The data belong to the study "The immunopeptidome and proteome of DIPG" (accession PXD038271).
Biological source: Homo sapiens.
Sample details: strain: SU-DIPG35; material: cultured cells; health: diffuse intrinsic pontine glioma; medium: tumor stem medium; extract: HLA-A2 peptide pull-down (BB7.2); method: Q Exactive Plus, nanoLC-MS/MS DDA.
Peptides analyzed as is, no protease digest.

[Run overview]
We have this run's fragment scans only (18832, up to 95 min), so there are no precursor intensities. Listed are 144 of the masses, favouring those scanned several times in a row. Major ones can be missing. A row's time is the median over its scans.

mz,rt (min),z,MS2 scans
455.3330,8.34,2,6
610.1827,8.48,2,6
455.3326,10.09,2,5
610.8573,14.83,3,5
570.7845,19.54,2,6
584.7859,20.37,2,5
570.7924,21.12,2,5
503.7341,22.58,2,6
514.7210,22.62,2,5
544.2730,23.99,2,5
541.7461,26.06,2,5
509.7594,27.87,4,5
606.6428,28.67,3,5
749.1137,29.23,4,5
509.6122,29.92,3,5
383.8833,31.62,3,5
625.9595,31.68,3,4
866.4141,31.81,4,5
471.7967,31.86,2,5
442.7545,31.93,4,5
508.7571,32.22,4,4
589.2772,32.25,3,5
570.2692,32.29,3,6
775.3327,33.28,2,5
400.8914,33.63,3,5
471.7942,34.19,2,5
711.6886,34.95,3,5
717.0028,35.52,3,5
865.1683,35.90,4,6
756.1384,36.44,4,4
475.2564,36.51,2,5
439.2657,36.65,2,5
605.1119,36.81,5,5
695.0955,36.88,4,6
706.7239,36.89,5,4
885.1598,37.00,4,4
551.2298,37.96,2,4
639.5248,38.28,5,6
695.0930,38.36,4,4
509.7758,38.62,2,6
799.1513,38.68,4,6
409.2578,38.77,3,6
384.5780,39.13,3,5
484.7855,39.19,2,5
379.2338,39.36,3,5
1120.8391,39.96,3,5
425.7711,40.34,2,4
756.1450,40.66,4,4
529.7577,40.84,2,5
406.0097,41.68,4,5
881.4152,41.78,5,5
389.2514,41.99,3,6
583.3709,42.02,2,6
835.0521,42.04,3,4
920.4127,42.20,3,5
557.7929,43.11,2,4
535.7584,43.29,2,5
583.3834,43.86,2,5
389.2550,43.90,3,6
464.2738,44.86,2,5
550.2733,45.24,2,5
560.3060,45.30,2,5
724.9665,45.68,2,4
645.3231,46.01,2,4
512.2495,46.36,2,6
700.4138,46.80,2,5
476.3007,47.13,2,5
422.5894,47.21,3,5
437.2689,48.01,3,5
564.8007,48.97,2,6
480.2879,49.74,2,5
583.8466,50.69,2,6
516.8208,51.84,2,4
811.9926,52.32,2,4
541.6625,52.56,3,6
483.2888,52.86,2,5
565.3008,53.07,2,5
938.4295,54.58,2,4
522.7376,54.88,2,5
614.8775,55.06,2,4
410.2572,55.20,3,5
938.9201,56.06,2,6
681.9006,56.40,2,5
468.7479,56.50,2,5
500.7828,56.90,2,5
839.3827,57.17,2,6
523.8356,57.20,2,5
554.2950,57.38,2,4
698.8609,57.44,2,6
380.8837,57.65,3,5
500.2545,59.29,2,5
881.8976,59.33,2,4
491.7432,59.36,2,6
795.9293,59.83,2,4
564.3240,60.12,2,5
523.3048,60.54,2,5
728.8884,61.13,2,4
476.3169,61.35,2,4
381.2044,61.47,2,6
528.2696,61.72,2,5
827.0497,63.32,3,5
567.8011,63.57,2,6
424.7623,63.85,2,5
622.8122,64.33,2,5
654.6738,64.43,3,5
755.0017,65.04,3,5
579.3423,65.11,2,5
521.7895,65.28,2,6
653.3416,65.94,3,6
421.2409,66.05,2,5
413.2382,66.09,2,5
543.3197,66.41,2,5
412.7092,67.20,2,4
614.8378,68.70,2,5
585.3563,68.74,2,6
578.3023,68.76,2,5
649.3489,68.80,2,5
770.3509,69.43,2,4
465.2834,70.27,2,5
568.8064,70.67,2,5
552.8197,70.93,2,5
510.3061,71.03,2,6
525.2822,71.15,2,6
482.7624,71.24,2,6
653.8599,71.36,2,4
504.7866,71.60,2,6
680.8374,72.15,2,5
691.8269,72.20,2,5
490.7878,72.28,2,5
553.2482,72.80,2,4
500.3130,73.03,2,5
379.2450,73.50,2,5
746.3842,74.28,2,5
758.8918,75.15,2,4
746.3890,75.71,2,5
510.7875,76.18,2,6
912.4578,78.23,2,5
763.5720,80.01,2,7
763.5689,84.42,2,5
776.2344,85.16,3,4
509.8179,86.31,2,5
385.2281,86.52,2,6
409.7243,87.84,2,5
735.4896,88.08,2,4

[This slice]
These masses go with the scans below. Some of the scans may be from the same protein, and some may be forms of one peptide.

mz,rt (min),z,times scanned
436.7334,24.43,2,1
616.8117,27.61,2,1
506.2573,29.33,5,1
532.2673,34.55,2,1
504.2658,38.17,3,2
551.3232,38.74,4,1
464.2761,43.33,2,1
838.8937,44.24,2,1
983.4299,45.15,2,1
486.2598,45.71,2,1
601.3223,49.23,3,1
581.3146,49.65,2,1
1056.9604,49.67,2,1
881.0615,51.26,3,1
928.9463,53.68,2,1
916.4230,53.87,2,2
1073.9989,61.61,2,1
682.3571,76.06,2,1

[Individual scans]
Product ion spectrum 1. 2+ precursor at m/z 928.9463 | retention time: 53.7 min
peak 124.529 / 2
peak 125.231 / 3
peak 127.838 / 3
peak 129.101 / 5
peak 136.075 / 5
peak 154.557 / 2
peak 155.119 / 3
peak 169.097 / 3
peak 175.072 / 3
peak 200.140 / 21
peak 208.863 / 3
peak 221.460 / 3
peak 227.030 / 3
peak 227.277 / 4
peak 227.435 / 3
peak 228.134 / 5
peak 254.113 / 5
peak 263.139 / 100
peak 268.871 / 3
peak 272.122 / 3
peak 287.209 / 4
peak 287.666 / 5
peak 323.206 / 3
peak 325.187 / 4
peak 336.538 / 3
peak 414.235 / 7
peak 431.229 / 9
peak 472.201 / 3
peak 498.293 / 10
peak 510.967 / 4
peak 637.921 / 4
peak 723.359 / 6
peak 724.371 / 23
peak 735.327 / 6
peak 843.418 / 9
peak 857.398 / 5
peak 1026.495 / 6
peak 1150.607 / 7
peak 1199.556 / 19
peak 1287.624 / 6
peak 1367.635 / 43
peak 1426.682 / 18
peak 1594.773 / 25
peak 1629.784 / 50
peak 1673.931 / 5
Assigned peaks:
263.14  y2+
431.23  y4+
843.42  y8+
1287.62  y13+
1629.78  y17+
228.13  b2+
325.19  b3+
1426.68  b15+
1594.77  b17+
200.14  a2+
169.10  internal PA
175.07  internal SS
254.11  internal PSS-H2O
272.12  internal PSS
Possible identities: {"NLPSSAGSGDKPLSDPAPF": "90%"}

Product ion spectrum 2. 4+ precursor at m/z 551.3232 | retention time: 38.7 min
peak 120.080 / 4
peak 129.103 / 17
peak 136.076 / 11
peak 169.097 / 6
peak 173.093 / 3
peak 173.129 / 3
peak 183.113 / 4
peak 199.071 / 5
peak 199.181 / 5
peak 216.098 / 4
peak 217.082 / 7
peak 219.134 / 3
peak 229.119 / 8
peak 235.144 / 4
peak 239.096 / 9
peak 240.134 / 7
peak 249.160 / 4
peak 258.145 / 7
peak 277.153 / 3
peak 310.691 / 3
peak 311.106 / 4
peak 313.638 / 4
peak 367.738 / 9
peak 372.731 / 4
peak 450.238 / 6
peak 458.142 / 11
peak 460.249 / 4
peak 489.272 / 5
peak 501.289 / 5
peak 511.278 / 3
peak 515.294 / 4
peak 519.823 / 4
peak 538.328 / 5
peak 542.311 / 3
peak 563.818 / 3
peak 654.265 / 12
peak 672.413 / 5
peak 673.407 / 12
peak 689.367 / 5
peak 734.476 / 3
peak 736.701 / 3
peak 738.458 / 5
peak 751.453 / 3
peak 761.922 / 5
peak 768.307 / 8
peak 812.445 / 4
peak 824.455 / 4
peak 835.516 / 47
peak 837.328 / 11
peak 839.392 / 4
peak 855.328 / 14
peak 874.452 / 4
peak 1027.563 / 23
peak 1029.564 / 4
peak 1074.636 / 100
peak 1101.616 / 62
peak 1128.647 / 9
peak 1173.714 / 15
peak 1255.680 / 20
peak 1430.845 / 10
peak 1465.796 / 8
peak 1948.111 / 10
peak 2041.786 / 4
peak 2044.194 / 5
Assigned peaks:
738.46  y7+
835.52  y8+
1074.64  y11+
1173.71  y12+
672.41  y14++
1430.85  y15+
751.45  y16++
129.10  b2++
501.29  b4+
1029.56  b10+
515.29  b10++
1128.65  b11+
450.24  b9-NH3++
216.10  internal ASG
240.13  internal PAA
258.15  internal SGL
Possible identities: {"KKPM(ox)SLASGLVPAAPPKRPAVA": "90%"}

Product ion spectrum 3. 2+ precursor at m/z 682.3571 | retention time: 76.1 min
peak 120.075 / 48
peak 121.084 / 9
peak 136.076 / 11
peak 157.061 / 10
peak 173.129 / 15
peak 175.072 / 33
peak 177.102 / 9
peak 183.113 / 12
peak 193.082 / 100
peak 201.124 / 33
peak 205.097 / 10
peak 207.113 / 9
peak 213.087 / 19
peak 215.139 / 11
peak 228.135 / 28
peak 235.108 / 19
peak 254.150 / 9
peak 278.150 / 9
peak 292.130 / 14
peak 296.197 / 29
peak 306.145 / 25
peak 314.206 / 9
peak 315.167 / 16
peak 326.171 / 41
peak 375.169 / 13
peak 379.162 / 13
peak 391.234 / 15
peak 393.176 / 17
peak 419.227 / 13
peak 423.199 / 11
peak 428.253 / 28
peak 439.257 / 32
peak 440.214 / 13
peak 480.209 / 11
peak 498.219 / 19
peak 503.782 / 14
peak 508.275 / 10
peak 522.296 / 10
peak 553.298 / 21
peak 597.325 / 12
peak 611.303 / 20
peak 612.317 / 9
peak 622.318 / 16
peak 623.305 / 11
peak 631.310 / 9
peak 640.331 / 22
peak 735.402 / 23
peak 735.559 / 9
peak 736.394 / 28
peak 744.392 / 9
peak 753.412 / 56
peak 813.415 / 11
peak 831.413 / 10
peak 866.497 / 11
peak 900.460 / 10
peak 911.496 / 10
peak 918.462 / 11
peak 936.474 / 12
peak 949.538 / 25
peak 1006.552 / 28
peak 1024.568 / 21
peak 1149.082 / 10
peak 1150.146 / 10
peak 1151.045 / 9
Assigned peaks:
193.08  y2+
498.22  y5+
611.30  y6+
936.47  y9+
201.12  b2+
314.21  b3+
428.25  b4+
640.33  b6+
753.41  b7+
866.50  b8+
1024.57  b10+
175.07  y2-H2O+
379.16  y4-H2O+
480.21  y5-H2O+
918.46  y9-H2O+
183.11  b2-H2O+
296.20  b3-H2O+
508.28  b5-NH3+
622.32  b6-H2O+
623.31  b6-NH3+
735.40  b7-H2O+
736.39  b7-NH3+
949.54  b9-H2O+
1006.55  b10-H2O+
173.13  a2+
177.10  internal GF-CO
205.10  internal GF
207.11  internal FS-CO
213.09  internal PD
215.14  internal IT
228.14  internal LN
235.11  internal FS
292.13  internal GFS
306.15  internal TGF
315.17  internal SLN
326.17  internal PDI
393.18  internal TGFS
419.23  internal ITGF
439.26  internal PDII
440.21  internal LNPD
597.33  internal PDIITG
Possible identities: {"LSLNPDIITGFSS": "99%"}

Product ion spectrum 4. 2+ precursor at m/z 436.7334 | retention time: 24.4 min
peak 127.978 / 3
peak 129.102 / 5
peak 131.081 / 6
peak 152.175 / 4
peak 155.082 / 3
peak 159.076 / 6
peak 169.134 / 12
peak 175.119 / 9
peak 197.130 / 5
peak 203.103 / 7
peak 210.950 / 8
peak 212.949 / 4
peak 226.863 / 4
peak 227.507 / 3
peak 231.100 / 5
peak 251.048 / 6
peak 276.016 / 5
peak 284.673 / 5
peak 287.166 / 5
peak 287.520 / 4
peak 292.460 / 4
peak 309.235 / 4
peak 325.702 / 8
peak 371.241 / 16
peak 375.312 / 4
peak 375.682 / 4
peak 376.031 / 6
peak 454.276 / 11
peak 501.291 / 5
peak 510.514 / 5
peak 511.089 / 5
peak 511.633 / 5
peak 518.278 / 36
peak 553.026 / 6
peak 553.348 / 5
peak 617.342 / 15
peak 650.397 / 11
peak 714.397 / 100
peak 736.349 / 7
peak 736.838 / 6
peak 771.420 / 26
Assigned peaks:
175.12  y1+
371.24  y3+
518.28  y4+
617.34  y5+
714.40  y6+
771.42  y7+
159.08  b2+
454.28  y4-CH4SO+
553.35  y5-CH4SO+
650.40  y6-CH4SO+
131.08  a2+
155.08  internal GP
169.13  internal PV-CO
197.13  internal PV
Possible identities: {"TGPVM(ox)PVR": "98%"}

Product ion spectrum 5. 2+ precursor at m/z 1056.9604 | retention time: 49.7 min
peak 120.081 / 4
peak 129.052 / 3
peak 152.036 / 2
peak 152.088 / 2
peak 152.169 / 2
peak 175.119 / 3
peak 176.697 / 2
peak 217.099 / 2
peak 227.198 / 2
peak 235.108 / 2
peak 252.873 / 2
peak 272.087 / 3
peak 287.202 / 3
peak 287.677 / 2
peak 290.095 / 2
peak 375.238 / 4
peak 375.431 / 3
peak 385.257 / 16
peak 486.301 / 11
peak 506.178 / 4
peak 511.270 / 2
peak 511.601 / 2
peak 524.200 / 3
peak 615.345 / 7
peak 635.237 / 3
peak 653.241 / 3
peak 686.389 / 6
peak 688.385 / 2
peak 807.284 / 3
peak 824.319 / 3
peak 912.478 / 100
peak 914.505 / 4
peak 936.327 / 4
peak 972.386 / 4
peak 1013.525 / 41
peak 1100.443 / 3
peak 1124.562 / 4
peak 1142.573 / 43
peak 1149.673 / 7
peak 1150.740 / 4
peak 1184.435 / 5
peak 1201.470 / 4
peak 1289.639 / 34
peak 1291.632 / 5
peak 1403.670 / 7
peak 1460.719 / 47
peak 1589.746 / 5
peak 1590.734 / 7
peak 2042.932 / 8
Assigned peaks:
175.12  y1+
385.26  y3+
486.30  y4+
615.35  y5+
686.39  y6+
912.48  y8+
1013.53  y9+
1142.57  y10+
1289.64  y11+
1403.67  y12+
1460.72  y13+
1589.75  y14+
235.11  b2+
524.20  b5+
653.24  b6+
824.32  b8+
1201.47  b11+
1124.56  y10-H2O+
217.10  b2-H2O+
635.24  b6-H2O+
807.28  b8-NH3+
1184.44  b11-NH3+
120.08  imm F
Possible identities: {"FSSDSEGNFETPEAETPIR": "99%"}

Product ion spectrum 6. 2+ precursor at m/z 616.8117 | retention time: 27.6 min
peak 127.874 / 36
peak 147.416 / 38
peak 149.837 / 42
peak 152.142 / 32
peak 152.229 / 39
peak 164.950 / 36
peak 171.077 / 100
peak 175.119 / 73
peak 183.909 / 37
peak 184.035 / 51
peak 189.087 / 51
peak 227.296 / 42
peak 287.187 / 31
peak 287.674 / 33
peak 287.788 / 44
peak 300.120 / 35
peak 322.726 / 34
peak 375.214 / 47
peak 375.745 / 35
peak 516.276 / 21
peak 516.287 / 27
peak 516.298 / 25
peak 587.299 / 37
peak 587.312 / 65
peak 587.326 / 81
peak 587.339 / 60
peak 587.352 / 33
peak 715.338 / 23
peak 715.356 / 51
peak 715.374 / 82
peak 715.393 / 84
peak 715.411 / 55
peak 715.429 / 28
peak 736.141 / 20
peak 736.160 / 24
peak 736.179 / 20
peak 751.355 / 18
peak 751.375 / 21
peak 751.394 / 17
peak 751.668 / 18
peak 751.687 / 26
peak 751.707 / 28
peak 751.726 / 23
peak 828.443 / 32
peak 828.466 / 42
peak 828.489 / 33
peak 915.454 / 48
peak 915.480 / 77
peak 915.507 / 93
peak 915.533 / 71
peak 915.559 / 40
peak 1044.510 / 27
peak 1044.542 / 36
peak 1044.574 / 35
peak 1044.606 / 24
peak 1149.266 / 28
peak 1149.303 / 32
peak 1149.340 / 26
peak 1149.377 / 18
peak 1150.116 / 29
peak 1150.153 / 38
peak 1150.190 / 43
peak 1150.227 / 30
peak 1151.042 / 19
Assigned peaks:
175.12  y1+
516.29  y4+
587.33  y5+
828.47  y7+
915.51  y8+
1044.54  y9+
189.09  b2+
171.08  b2-H2O+
300.12  b3-H2O+
Possible identities: {"STESLQANVQR": "99%"}

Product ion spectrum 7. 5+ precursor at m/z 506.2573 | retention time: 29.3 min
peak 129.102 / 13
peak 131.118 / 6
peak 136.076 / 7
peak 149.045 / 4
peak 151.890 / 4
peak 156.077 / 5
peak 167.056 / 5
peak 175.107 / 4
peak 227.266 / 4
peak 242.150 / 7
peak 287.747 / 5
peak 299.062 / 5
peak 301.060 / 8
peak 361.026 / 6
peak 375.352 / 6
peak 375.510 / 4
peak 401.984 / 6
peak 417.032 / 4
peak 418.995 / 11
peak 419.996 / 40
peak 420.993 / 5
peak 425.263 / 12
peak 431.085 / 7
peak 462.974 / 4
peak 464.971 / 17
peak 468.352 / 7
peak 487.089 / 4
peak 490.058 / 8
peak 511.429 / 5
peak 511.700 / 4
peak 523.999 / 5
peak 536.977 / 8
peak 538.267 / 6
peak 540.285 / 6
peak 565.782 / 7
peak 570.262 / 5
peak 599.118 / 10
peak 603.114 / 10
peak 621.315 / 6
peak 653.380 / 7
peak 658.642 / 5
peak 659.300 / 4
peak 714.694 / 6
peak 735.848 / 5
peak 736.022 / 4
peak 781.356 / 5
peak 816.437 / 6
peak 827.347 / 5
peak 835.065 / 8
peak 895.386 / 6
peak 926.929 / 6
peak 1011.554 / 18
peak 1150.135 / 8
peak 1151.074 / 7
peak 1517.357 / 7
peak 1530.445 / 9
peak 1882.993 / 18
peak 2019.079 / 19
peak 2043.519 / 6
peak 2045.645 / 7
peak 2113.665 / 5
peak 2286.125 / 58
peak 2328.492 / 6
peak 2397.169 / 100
Assigned peaks:
156.08  y1+
425.26  y3+
540.29  y4+
653.38  y5+
816.44  y6+
1882.99  y16+
714.69  y19+++
2286.13  y21+
242.15  b2+
621.32  y10-NH3++
2397.17  y22-NH3+
136.08  imm Y
Possible identities: {"LQGSSGDKRAPGDQGEKYIDLRH": "90%"}

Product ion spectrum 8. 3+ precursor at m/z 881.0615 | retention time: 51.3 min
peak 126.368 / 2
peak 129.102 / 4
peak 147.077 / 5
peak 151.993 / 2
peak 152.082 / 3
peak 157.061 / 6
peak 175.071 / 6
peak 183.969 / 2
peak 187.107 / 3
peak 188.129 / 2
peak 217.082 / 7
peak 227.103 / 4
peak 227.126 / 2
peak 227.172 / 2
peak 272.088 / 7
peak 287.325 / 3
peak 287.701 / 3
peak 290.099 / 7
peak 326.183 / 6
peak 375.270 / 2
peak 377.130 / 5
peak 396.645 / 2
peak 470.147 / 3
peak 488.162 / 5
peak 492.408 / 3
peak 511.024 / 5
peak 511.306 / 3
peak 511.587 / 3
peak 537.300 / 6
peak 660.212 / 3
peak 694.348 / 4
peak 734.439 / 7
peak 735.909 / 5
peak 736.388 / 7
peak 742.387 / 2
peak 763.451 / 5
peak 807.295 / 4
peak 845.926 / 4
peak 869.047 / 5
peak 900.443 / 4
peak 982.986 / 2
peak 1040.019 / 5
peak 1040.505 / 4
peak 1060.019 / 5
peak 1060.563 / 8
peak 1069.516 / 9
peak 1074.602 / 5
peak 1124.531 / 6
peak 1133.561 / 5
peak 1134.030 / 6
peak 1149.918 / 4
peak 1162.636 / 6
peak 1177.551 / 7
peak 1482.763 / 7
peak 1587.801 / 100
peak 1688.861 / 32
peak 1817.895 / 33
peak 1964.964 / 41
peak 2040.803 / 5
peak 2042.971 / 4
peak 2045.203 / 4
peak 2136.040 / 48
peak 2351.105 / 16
Assigned peaks:
694.35  y6+
1587.80  y14+
1688.86  y15+
1817.90  y16+
1964.96  y17+
982.99  y17++
1040.02  y18++
2136.04  y19+
175.07  b2+
290.10  b3+
377.13  b4+
217.08  y2-H2O+
900.44  y16-H2O++
1060.02  y19-NH3++
1124.53  y20-NH3++
157.06  b2-H2O+
272.09  b3-H2O+
488.16  b5-H2O+
660.21  b7-NH3+
147.08  a2+
227.10  internal PE
Possible identities: {"SSDSEGNFETPEAETPIRSPFKES": "90%"}

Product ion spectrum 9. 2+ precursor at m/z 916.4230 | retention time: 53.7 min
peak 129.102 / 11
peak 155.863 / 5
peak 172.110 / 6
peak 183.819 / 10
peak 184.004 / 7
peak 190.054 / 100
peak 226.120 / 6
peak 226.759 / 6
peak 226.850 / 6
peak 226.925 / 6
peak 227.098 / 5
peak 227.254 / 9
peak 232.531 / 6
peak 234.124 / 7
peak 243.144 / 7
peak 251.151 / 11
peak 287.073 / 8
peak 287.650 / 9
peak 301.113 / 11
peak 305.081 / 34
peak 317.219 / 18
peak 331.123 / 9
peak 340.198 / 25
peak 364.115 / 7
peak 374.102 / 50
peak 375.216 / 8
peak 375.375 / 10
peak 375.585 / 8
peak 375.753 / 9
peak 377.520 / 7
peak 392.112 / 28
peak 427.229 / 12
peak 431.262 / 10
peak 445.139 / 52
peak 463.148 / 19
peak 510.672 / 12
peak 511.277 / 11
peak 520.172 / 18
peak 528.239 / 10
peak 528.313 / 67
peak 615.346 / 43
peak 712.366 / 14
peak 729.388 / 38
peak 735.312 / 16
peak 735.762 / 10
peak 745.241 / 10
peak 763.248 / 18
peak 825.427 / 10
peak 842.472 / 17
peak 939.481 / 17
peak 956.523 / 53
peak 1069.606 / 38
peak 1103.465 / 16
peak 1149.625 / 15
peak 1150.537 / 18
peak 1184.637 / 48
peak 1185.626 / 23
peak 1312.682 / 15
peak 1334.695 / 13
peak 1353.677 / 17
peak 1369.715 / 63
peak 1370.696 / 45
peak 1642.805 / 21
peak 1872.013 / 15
Assigned peaks:
317.22  y3+
431.26  y4+
528.31  y5+
615.35  y6+
729.39  y7+
842.47  y8+
956.52  y9+
1069.61  y10+
1184.64  y11+
1312.68  y12+
1369.72  y13+
1642.81  y16+
190.05  b1+
305.08  b2+
392.11  b3+
463.15  b4+
520.17  b5+
763.25  b7+
1103.47  b10+
712.37  y7-NH3+
939.48  y9-NH3+
287.07  b2-H2O+
374.10  b3-H2O+
445.14  b4-H2O+
745.24  b7-H2O+
364.12  a3+
243.14  internal NK
301.11  internal GQD
331.12  internal DSAG
340.20  internal PNK
427.23  internal SPNK
Possible identities: {"(ac)-M(ox)DSAGQDINLNSPNKGL": "99%"}

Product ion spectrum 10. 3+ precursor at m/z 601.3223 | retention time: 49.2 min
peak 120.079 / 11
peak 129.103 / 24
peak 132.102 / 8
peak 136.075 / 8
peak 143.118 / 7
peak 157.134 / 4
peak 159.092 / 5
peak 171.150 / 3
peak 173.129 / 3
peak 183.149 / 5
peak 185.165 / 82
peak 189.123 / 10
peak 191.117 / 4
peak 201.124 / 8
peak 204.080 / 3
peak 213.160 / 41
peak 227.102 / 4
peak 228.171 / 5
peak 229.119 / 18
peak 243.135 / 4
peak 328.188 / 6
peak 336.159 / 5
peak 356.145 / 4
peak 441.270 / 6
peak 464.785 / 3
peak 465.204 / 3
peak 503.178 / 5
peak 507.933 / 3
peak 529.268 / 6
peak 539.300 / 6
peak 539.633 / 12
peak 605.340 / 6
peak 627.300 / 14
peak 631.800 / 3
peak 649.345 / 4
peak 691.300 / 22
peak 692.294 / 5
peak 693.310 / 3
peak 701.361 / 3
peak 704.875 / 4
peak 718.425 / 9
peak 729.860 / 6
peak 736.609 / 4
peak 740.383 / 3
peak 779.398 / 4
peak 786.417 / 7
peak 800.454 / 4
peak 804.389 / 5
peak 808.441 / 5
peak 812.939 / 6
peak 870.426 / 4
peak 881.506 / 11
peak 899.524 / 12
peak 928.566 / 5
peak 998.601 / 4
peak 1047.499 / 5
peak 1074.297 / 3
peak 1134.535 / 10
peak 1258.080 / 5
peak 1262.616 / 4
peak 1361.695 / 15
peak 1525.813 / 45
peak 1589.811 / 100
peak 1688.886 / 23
Assigned peaks:
132.10  y1+
189.12  y2+
336.16  y3+
465.20  y4+
691.30  y6+
804.39  y7+
1047.50  y9+
1134.54  y10+
1262.62  y11+
1361.70  y12+
1589.81  y14+
1688.89  y15+
213.16  b2+
441.27  b4+
998.60  b9+
627.30  y6-CH4SO+
740.38  y7-CH4SO+
1525.81  y14-CH4SO+
786.42  y14-H2O++
185.17  a2+
201.12  internal VE-CO
227.10  internal PE
228.17  internal VK
229.12  internal VE
328.19  internal VVE
356.15  internal PEE
503.18  internal PEEM(ox)
Possible identities: {"LVVEVKSDKLPEEM(ox)GL": "99%"}

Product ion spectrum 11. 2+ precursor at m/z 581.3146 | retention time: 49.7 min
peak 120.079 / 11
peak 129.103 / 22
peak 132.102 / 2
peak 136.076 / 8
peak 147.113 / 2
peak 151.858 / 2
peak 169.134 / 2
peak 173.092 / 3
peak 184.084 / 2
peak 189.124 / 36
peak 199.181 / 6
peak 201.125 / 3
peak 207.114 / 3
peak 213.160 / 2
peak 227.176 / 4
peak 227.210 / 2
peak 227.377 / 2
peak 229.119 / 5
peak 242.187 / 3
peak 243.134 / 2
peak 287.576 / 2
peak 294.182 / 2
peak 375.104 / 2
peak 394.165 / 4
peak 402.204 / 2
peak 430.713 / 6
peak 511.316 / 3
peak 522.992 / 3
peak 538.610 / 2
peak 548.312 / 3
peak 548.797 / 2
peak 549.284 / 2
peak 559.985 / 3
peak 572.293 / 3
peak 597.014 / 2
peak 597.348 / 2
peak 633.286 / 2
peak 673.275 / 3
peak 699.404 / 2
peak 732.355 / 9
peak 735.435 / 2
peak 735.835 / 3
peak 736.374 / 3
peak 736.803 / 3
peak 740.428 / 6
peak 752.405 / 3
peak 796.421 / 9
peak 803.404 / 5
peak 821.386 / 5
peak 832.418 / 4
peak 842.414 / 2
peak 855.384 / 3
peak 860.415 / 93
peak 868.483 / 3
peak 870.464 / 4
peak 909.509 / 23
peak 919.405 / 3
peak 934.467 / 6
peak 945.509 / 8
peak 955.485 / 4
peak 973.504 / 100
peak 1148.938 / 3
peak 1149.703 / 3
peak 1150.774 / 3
Assigned peaks:
189.12  y2+
242.19  b2+
633.29  b5+
732.36  b6+
803.40  b7+
402.20  b7++
860.42  b8+
430.71  b8++
973.50  b9+
796.42  b8-CH4SO+
842.41  b8-H2O+
909.51  b9-CH4SO+
955.49  b9-H2O+
945.51  a9+
201.13  internal EV-CO
213.16  internal IV
229.12  internal EV
Possible identities: {"KLM(ox)DEVAGIVA": "99%"}

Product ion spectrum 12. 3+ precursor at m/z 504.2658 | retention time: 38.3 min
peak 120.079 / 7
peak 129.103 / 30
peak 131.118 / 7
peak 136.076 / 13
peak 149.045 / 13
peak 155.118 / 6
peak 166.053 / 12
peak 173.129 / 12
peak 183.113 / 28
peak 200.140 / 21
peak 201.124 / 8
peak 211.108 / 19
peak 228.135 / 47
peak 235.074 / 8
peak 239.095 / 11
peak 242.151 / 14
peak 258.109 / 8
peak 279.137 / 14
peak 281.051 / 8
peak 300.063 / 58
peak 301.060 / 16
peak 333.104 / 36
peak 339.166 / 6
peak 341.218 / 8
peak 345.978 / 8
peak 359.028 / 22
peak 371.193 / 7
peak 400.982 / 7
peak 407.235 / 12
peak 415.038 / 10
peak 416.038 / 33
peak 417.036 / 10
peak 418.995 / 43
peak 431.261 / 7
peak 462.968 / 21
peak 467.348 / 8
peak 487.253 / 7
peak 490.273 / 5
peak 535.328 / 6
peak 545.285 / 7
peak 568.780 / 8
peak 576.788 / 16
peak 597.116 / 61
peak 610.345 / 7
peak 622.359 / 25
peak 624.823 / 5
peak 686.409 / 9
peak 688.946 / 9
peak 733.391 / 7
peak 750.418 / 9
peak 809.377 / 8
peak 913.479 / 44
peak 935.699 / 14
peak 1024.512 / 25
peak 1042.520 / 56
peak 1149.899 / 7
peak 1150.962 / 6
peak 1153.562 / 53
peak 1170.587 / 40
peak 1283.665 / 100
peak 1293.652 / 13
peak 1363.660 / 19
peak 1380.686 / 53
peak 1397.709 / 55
Assigned peaks:
166.05  y1+
279.14  y2+
407.24  y3+
535.33  y4+
622.36  y5+
750.42  y6+
913.48  y7+
1042.52  y8+
1170.59  y9+
1283.67  y10+
1397.71  y11+
228.14  b2+
341.22  b3+
733.39  y6-NH3+
1024.51  y8-H2O+
1153.56  y9-NH3+
576.79  y9-H2O++
1380.69  y11-NH3+
211.11  b2-NH3+
200.14  a2+
242.15  internal LQ
258.11  internal QE
371.19  internal LQE
136.08  imm Y
Possible identities: {"LNLQEYQSKKLM(ox)": "99%"}

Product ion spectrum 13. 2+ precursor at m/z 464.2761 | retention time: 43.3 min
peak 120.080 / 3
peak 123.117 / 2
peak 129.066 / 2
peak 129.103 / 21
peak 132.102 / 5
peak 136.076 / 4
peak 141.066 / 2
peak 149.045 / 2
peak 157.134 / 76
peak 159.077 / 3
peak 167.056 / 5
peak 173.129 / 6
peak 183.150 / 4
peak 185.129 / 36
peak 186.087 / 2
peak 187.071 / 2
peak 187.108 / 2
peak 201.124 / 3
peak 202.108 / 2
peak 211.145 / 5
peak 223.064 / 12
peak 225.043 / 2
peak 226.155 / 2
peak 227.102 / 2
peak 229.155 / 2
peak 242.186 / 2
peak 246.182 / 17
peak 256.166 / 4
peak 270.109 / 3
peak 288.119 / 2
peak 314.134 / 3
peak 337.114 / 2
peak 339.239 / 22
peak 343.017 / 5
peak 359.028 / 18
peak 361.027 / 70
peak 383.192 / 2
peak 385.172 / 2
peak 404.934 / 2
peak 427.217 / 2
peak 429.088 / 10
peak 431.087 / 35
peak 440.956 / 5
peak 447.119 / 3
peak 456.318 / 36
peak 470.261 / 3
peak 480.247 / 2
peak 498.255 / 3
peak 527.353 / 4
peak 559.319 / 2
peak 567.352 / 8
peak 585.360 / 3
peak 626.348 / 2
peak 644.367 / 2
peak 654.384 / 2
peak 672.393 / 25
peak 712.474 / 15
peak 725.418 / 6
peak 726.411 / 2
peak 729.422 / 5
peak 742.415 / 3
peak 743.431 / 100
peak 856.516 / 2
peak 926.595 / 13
Assigned peaks:
246.18  y2+
456.32  y4+
585.36  y5+
672.39  y6+
743.43  y7+
856.52  y8+
185.13  b2+
256.17  b3+
229.16  y2-NH3+
567.35  y5-H2O+
654.38  y6-H2O+
725.42  y7-H2O+
726.41  y7-NH3+
157.13  a2+
141.07  internal AS-H2O
159.08  internal AS
183.15  internal PL-CO
211.15  internal PL
227.10  internal EP
242.19  internal LK
270.11  internal ASE-H2O
288.12  internal ASE
314.13  internal SEP
339.24  internal PLK
385.17  internal ASEP
427.22  internal SEPL
Possible identities: {"ALASEPLKV": "99%"}

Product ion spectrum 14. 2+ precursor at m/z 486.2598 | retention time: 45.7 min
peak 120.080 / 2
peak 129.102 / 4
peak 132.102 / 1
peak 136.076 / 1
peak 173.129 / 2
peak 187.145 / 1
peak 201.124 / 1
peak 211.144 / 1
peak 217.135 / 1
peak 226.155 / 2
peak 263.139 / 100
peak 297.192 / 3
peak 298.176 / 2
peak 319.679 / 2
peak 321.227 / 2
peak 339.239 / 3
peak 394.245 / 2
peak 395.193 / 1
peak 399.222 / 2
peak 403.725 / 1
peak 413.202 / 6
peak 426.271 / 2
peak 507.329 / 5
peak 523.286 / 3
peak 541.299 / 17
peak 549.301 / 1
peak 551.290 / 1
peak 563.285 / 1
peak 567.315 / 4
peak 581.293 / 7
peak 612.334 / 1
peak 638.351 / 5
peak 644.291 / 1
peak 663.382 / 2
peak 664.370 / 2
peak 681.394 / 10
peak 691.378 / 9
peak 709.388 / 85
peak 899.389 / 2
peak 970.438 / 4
Relative to scan 1, this peptide measures about 885.37 Da lighter. Recurring here: that scan's y2+. Moved by the same mass: scan 1's b15+ to 541.30 (b5+ here), b17+ to 709.39 (b7+ here).
Assigned peaks:
263.14  y2+
226.16  b2+
339.24  b3+
426.27  b4+
541.30  b5+
638.35  b6+
319.68  b6++
709.39  b7+
403.73  b8++
321.23  b3-H2O+
523.29  b5-H2O+
691.38  b7-H2O+
681.39  a7+
173.13  internal LS-CO
201.12  internal LS
211.14  internal PL
298.18  internal PLS
413.20  internal PLSD
581.29  internal PLSDPA
120.08  imm F
Possible identities: {"KPLSDPAPF": "99%"}

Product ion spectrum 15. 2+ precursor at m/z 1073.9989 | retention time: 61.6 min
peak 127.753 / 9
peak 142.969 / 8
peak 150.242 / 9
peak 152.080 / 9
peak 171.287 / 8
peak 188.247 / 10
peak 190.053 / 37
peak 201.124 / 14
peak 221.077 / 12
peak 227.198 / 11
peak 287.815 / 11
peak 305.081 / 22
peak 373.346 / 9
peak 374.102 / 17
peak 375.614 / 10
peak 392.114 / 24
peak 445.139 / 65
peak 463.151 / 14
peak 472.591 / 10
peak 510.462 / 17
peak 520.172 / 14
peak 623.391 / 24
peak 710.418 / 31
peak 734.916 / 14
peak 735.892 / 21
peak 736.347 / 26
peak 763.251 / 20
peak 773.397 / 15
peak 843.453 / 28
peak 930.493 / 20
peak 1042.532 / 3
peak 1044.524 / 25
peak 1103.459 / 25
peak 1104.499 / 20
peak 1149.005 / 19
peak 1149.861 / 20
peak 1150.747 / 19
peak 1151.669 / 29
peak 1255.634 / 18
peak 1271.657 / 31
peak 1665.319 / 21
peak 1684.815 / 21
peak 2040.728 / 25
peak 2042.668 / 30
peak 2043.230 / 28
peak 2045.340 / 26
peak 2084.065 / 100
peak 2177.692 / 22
Relative to scan 9, the neutral mass is about 315.15 Da heavier. Shared peaks include scan 9's b1+, b2+, b3+, b4+, b5+, b7+ and b10+. Shifted by that mass: scan 9's y5+ to 843.45 (y8+ here), y6+ to 930.49 (y9+ here), y7+ to 1044.52 (y10+ here), y9+ to 1271.66 (y12+ here).
Assigned peaks:
221.08  y2+
843.45  y8+
930.49  y9+
1044.52  y10+
1271.66  y12+
190.05  b1+
305.08  b2+
392.11  b3+
463.15  b4+
520.17  b5+
763.25  b7+
1103.46  b10+
374.10  b3-H2O+
445.14  b4-H2O+
623.39  internal PNKGLL
Possible identities: {"(ac)-M(ox)DSAGQDINLNSPNKGLLSD": "99%"}

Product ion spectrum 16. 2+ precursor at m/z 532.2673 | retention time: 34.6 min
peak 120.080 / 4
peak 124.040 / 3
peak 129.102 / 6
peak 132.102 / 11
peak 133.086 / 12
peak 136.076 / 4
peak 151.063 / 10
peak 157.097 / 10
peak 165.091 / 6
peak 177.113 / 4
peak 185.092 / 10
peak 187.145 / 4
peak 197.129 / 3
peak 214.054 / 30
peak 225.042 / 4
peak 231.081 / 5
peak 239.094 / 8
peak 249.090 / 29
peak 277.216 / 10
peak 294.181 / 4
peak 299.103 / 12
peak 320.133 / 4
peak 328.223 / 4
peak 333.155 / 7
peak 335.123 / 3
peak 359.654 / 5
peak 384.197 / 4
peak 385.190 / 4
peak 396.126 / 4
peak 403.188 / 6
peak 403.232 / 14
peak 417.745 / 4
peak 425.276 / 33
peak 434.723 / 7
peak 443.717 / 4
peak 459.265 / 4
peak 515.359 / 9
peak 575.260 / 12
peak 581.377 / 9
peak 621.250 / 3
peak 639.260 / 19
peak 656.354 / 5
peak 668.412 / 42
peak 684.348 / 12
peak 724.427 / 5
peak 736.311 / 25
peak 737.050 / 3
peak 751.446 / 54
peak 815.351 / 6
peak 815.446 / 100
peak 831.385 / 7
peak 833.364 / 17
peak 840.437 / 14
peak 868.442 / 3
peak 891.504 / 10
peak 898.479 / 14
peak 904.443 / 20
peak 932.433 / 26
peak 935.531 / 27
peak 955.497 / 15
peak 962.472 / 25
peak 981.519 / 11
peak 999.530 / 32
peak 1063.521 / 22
Assigned peaks:
132.10  y1+
328.22  y3+
815.45  y8+
962.47  y9+
249.09  b2+
736.31  b7+
833.36  b8+
932.43  b9+
898.48  y9-CH4SO+
185.09  b2-CH4SO+
231.08  b2-H2O+
815.35  b8-H2O+
904.44  a9+
1063.52  prec+
Possible identities: {"TM(ox)TGLDTPVL": "98%"}

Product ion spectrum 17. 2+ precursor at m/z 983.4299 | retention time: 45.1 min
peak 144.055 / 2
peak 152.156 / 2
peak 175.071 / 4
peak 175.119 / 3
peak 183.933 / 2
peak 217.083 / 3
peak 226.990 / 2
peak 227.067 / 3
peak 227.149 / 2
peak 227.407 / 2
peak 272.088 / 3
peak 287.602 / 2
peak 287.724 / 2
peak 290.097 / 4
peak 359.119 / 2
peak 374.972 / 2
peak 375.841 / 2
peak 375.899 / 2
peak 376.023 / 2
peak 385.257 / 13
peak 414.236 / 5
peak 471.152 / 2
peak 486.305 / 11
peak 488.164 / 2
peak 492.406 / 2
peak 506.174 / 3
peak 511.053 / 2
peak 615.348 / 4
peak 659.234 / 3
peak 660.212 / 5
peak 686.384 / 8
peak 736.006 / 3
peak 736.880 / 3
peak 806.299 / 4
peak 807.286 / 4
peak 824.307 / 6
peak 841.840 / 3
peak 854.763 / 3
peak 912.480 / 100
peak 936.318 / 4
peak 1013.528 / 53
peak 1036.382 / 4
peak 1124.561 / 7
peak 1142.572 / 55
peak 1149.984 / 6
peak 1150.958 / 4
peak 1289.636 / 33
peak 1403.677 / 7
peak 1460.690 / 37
Relative to scan 5, this peptide measures about 147.06 Da lighter. The peaks in common include that scan's y5+, y6+, y8+, y9+, y10+, y11+, y12+ and y13+. Shifted by that mass: that scan's b6+ to 506.17 (b5+ here).
Assigned peaks:
175.12  y1+
385.26  y3+
486.31  y4+
615.35  y5+
686.38  y6+
912.48  y8+
1013.53  y9+
1142.57  y10+
1289.64  y11+
1403.68  y12+
1460.69  y13+
175.07  b2+
290.10  b3+
506.17  b5+
824.31  b8+
1124.56  y10-H2O+
272.09  b3-H2O+
359.12  b4-H2O+
488.16  b5-H2O+
659.23  b7-H2O+
660.21  b7-NH3+
806.30  b8-H2O+
807.29  b8-NH3+
936.32  b9-NH3+
1036.38  b10-H2O+
217.08  internal SE
Possible identities: {"SSDSEGNFETPEAETPIR": "99%"}

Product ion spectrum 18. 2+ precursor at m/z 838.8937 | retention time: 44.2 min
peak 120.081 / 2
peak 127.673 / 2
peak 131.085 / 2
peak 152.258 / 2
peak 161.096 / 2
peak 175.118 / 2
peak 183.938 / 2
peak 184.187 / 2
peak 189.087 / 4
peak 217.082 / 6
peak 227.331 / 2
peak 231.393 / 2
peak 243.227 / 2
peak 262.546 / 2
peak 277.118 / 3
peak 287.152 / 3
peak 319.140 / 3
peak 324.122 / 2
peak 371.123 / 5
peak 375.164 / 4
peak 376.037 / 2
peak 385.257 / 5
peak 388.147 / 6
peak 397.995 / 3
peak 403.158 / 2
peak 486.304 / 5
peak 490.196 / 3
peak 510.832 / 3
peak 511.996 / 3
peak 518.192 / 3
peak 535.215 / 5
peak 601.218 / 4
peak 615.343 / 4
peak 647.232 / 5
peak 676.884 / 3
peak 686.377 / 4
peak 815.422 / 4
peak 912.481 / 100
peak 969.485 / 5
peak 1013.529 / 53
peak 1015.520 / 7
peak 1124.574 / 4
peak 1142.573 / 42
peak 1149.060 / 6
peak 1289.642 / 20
Relative to scan 17, this peptide measures about 289.07 Da lighter. Shared peaks include that scan's y3+, y4+, y5+, y6+, y8+, y9+, y10+ and y11+.
Assigned peaks:
175.12  y1+
385.26  y3+
486.30  y4+
615.34  y5+
686.38  y6+
815.42  y7+
912.48  y8+
1013.53  y9+
1142.57  y10+
1289.64  y11+
217.08  b2+
388.15  b4+
535.22  b5+
1124.57  y10-H2O+
371.12  b4-NH3+
518.19  b5-NH3+
647.23  b6-NH3+
189.09  a2+
277.12  internal FE
319.14  internal GNF
120.08  imm F
Possible identities: {"SEGNFETPEAETPIR": "99%"}

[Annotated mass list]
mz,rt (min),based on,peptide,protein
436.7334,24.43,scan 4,TGPVM(ox)PVR,RPL13
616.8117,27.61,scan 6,STESLQANVQR,RPL13
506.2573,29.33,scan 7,LQGSSGDKRAPGDQGEKYIDLRH,MCAM
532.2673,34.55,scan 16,TM(ox)TGLDTPVL,OXR1
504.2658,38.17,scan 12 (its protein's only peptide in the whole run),LNLQEYQSKKLM(ox),SUCLG2 (rests on one peptide)
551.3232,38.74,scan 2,KKPM(ox)SLASGLVPAAPPKRPAVA,MAP4
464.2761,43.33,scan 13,ALASEPLKV,OXR1
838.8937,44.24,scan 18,SEGNFETPEAETPIR,TACC1
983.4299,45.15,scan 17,SSDSEGNFETPEAETPIR,TACC1
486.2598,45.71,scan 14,KPLSDPAPF,TPD52L2
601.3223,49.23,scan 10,LVVEVKSDKLPEEM(ox)GL,MCAM
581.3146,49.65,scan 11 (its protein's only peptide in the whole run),KLM(ox)DEVAGIVA,ACOT7 (rests on one peptide)
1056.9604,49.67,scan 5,FSSDSEGNFETPEAETPIR,TACC1
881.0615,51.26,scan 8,SSDSEGNFETPEAETPIRSPFKES,TACC1
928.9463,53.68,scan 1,NLPSSAGSGDKPLSDPAPF,TPD52L2
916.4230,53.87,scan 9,(ac)-M(ox)DSAGQDINLNSPNKGL,TPD52L2
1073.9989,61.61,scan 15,(ac)-M(ox)DSAGQDINLNSPNKGLLSD,TPD52L2
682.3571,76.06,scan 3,LSLNPDIITGFSS,MT-ND4

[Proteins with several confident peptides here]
- Scans 1, 9, 14 and 15: 4 peptides of Tumor protein D54 (TPD52L2, O43399). These scans cover residues 1-20 and 188-206 of its 206 residues.
- Scans 4 and 6: 2 peptides of Large ribosomal subunit protein eL13 (RPL13, P26373). These scans cover residues 106-116 and 151-158 of its 211 residues.
- Scans 5, 8, 17 and 18: 4 peptides of Transforming acidic coiled-coil-containing protein 1 (TACC1, O75410). These scans cover residues 53-77 of its 805 residues.
- Scans 7 and 10: 2 peptides of Cell surface glycoprotein MUC18 (MCAM, P43121). These scans cover residues 608-646 of its 646 residues.
- Scans 13 and 16: 2 peptides of Oxidation resistance protein 1 (OXR1, Q8N573). These scans cover residues 755-764 and 777-785 of its 874 residues.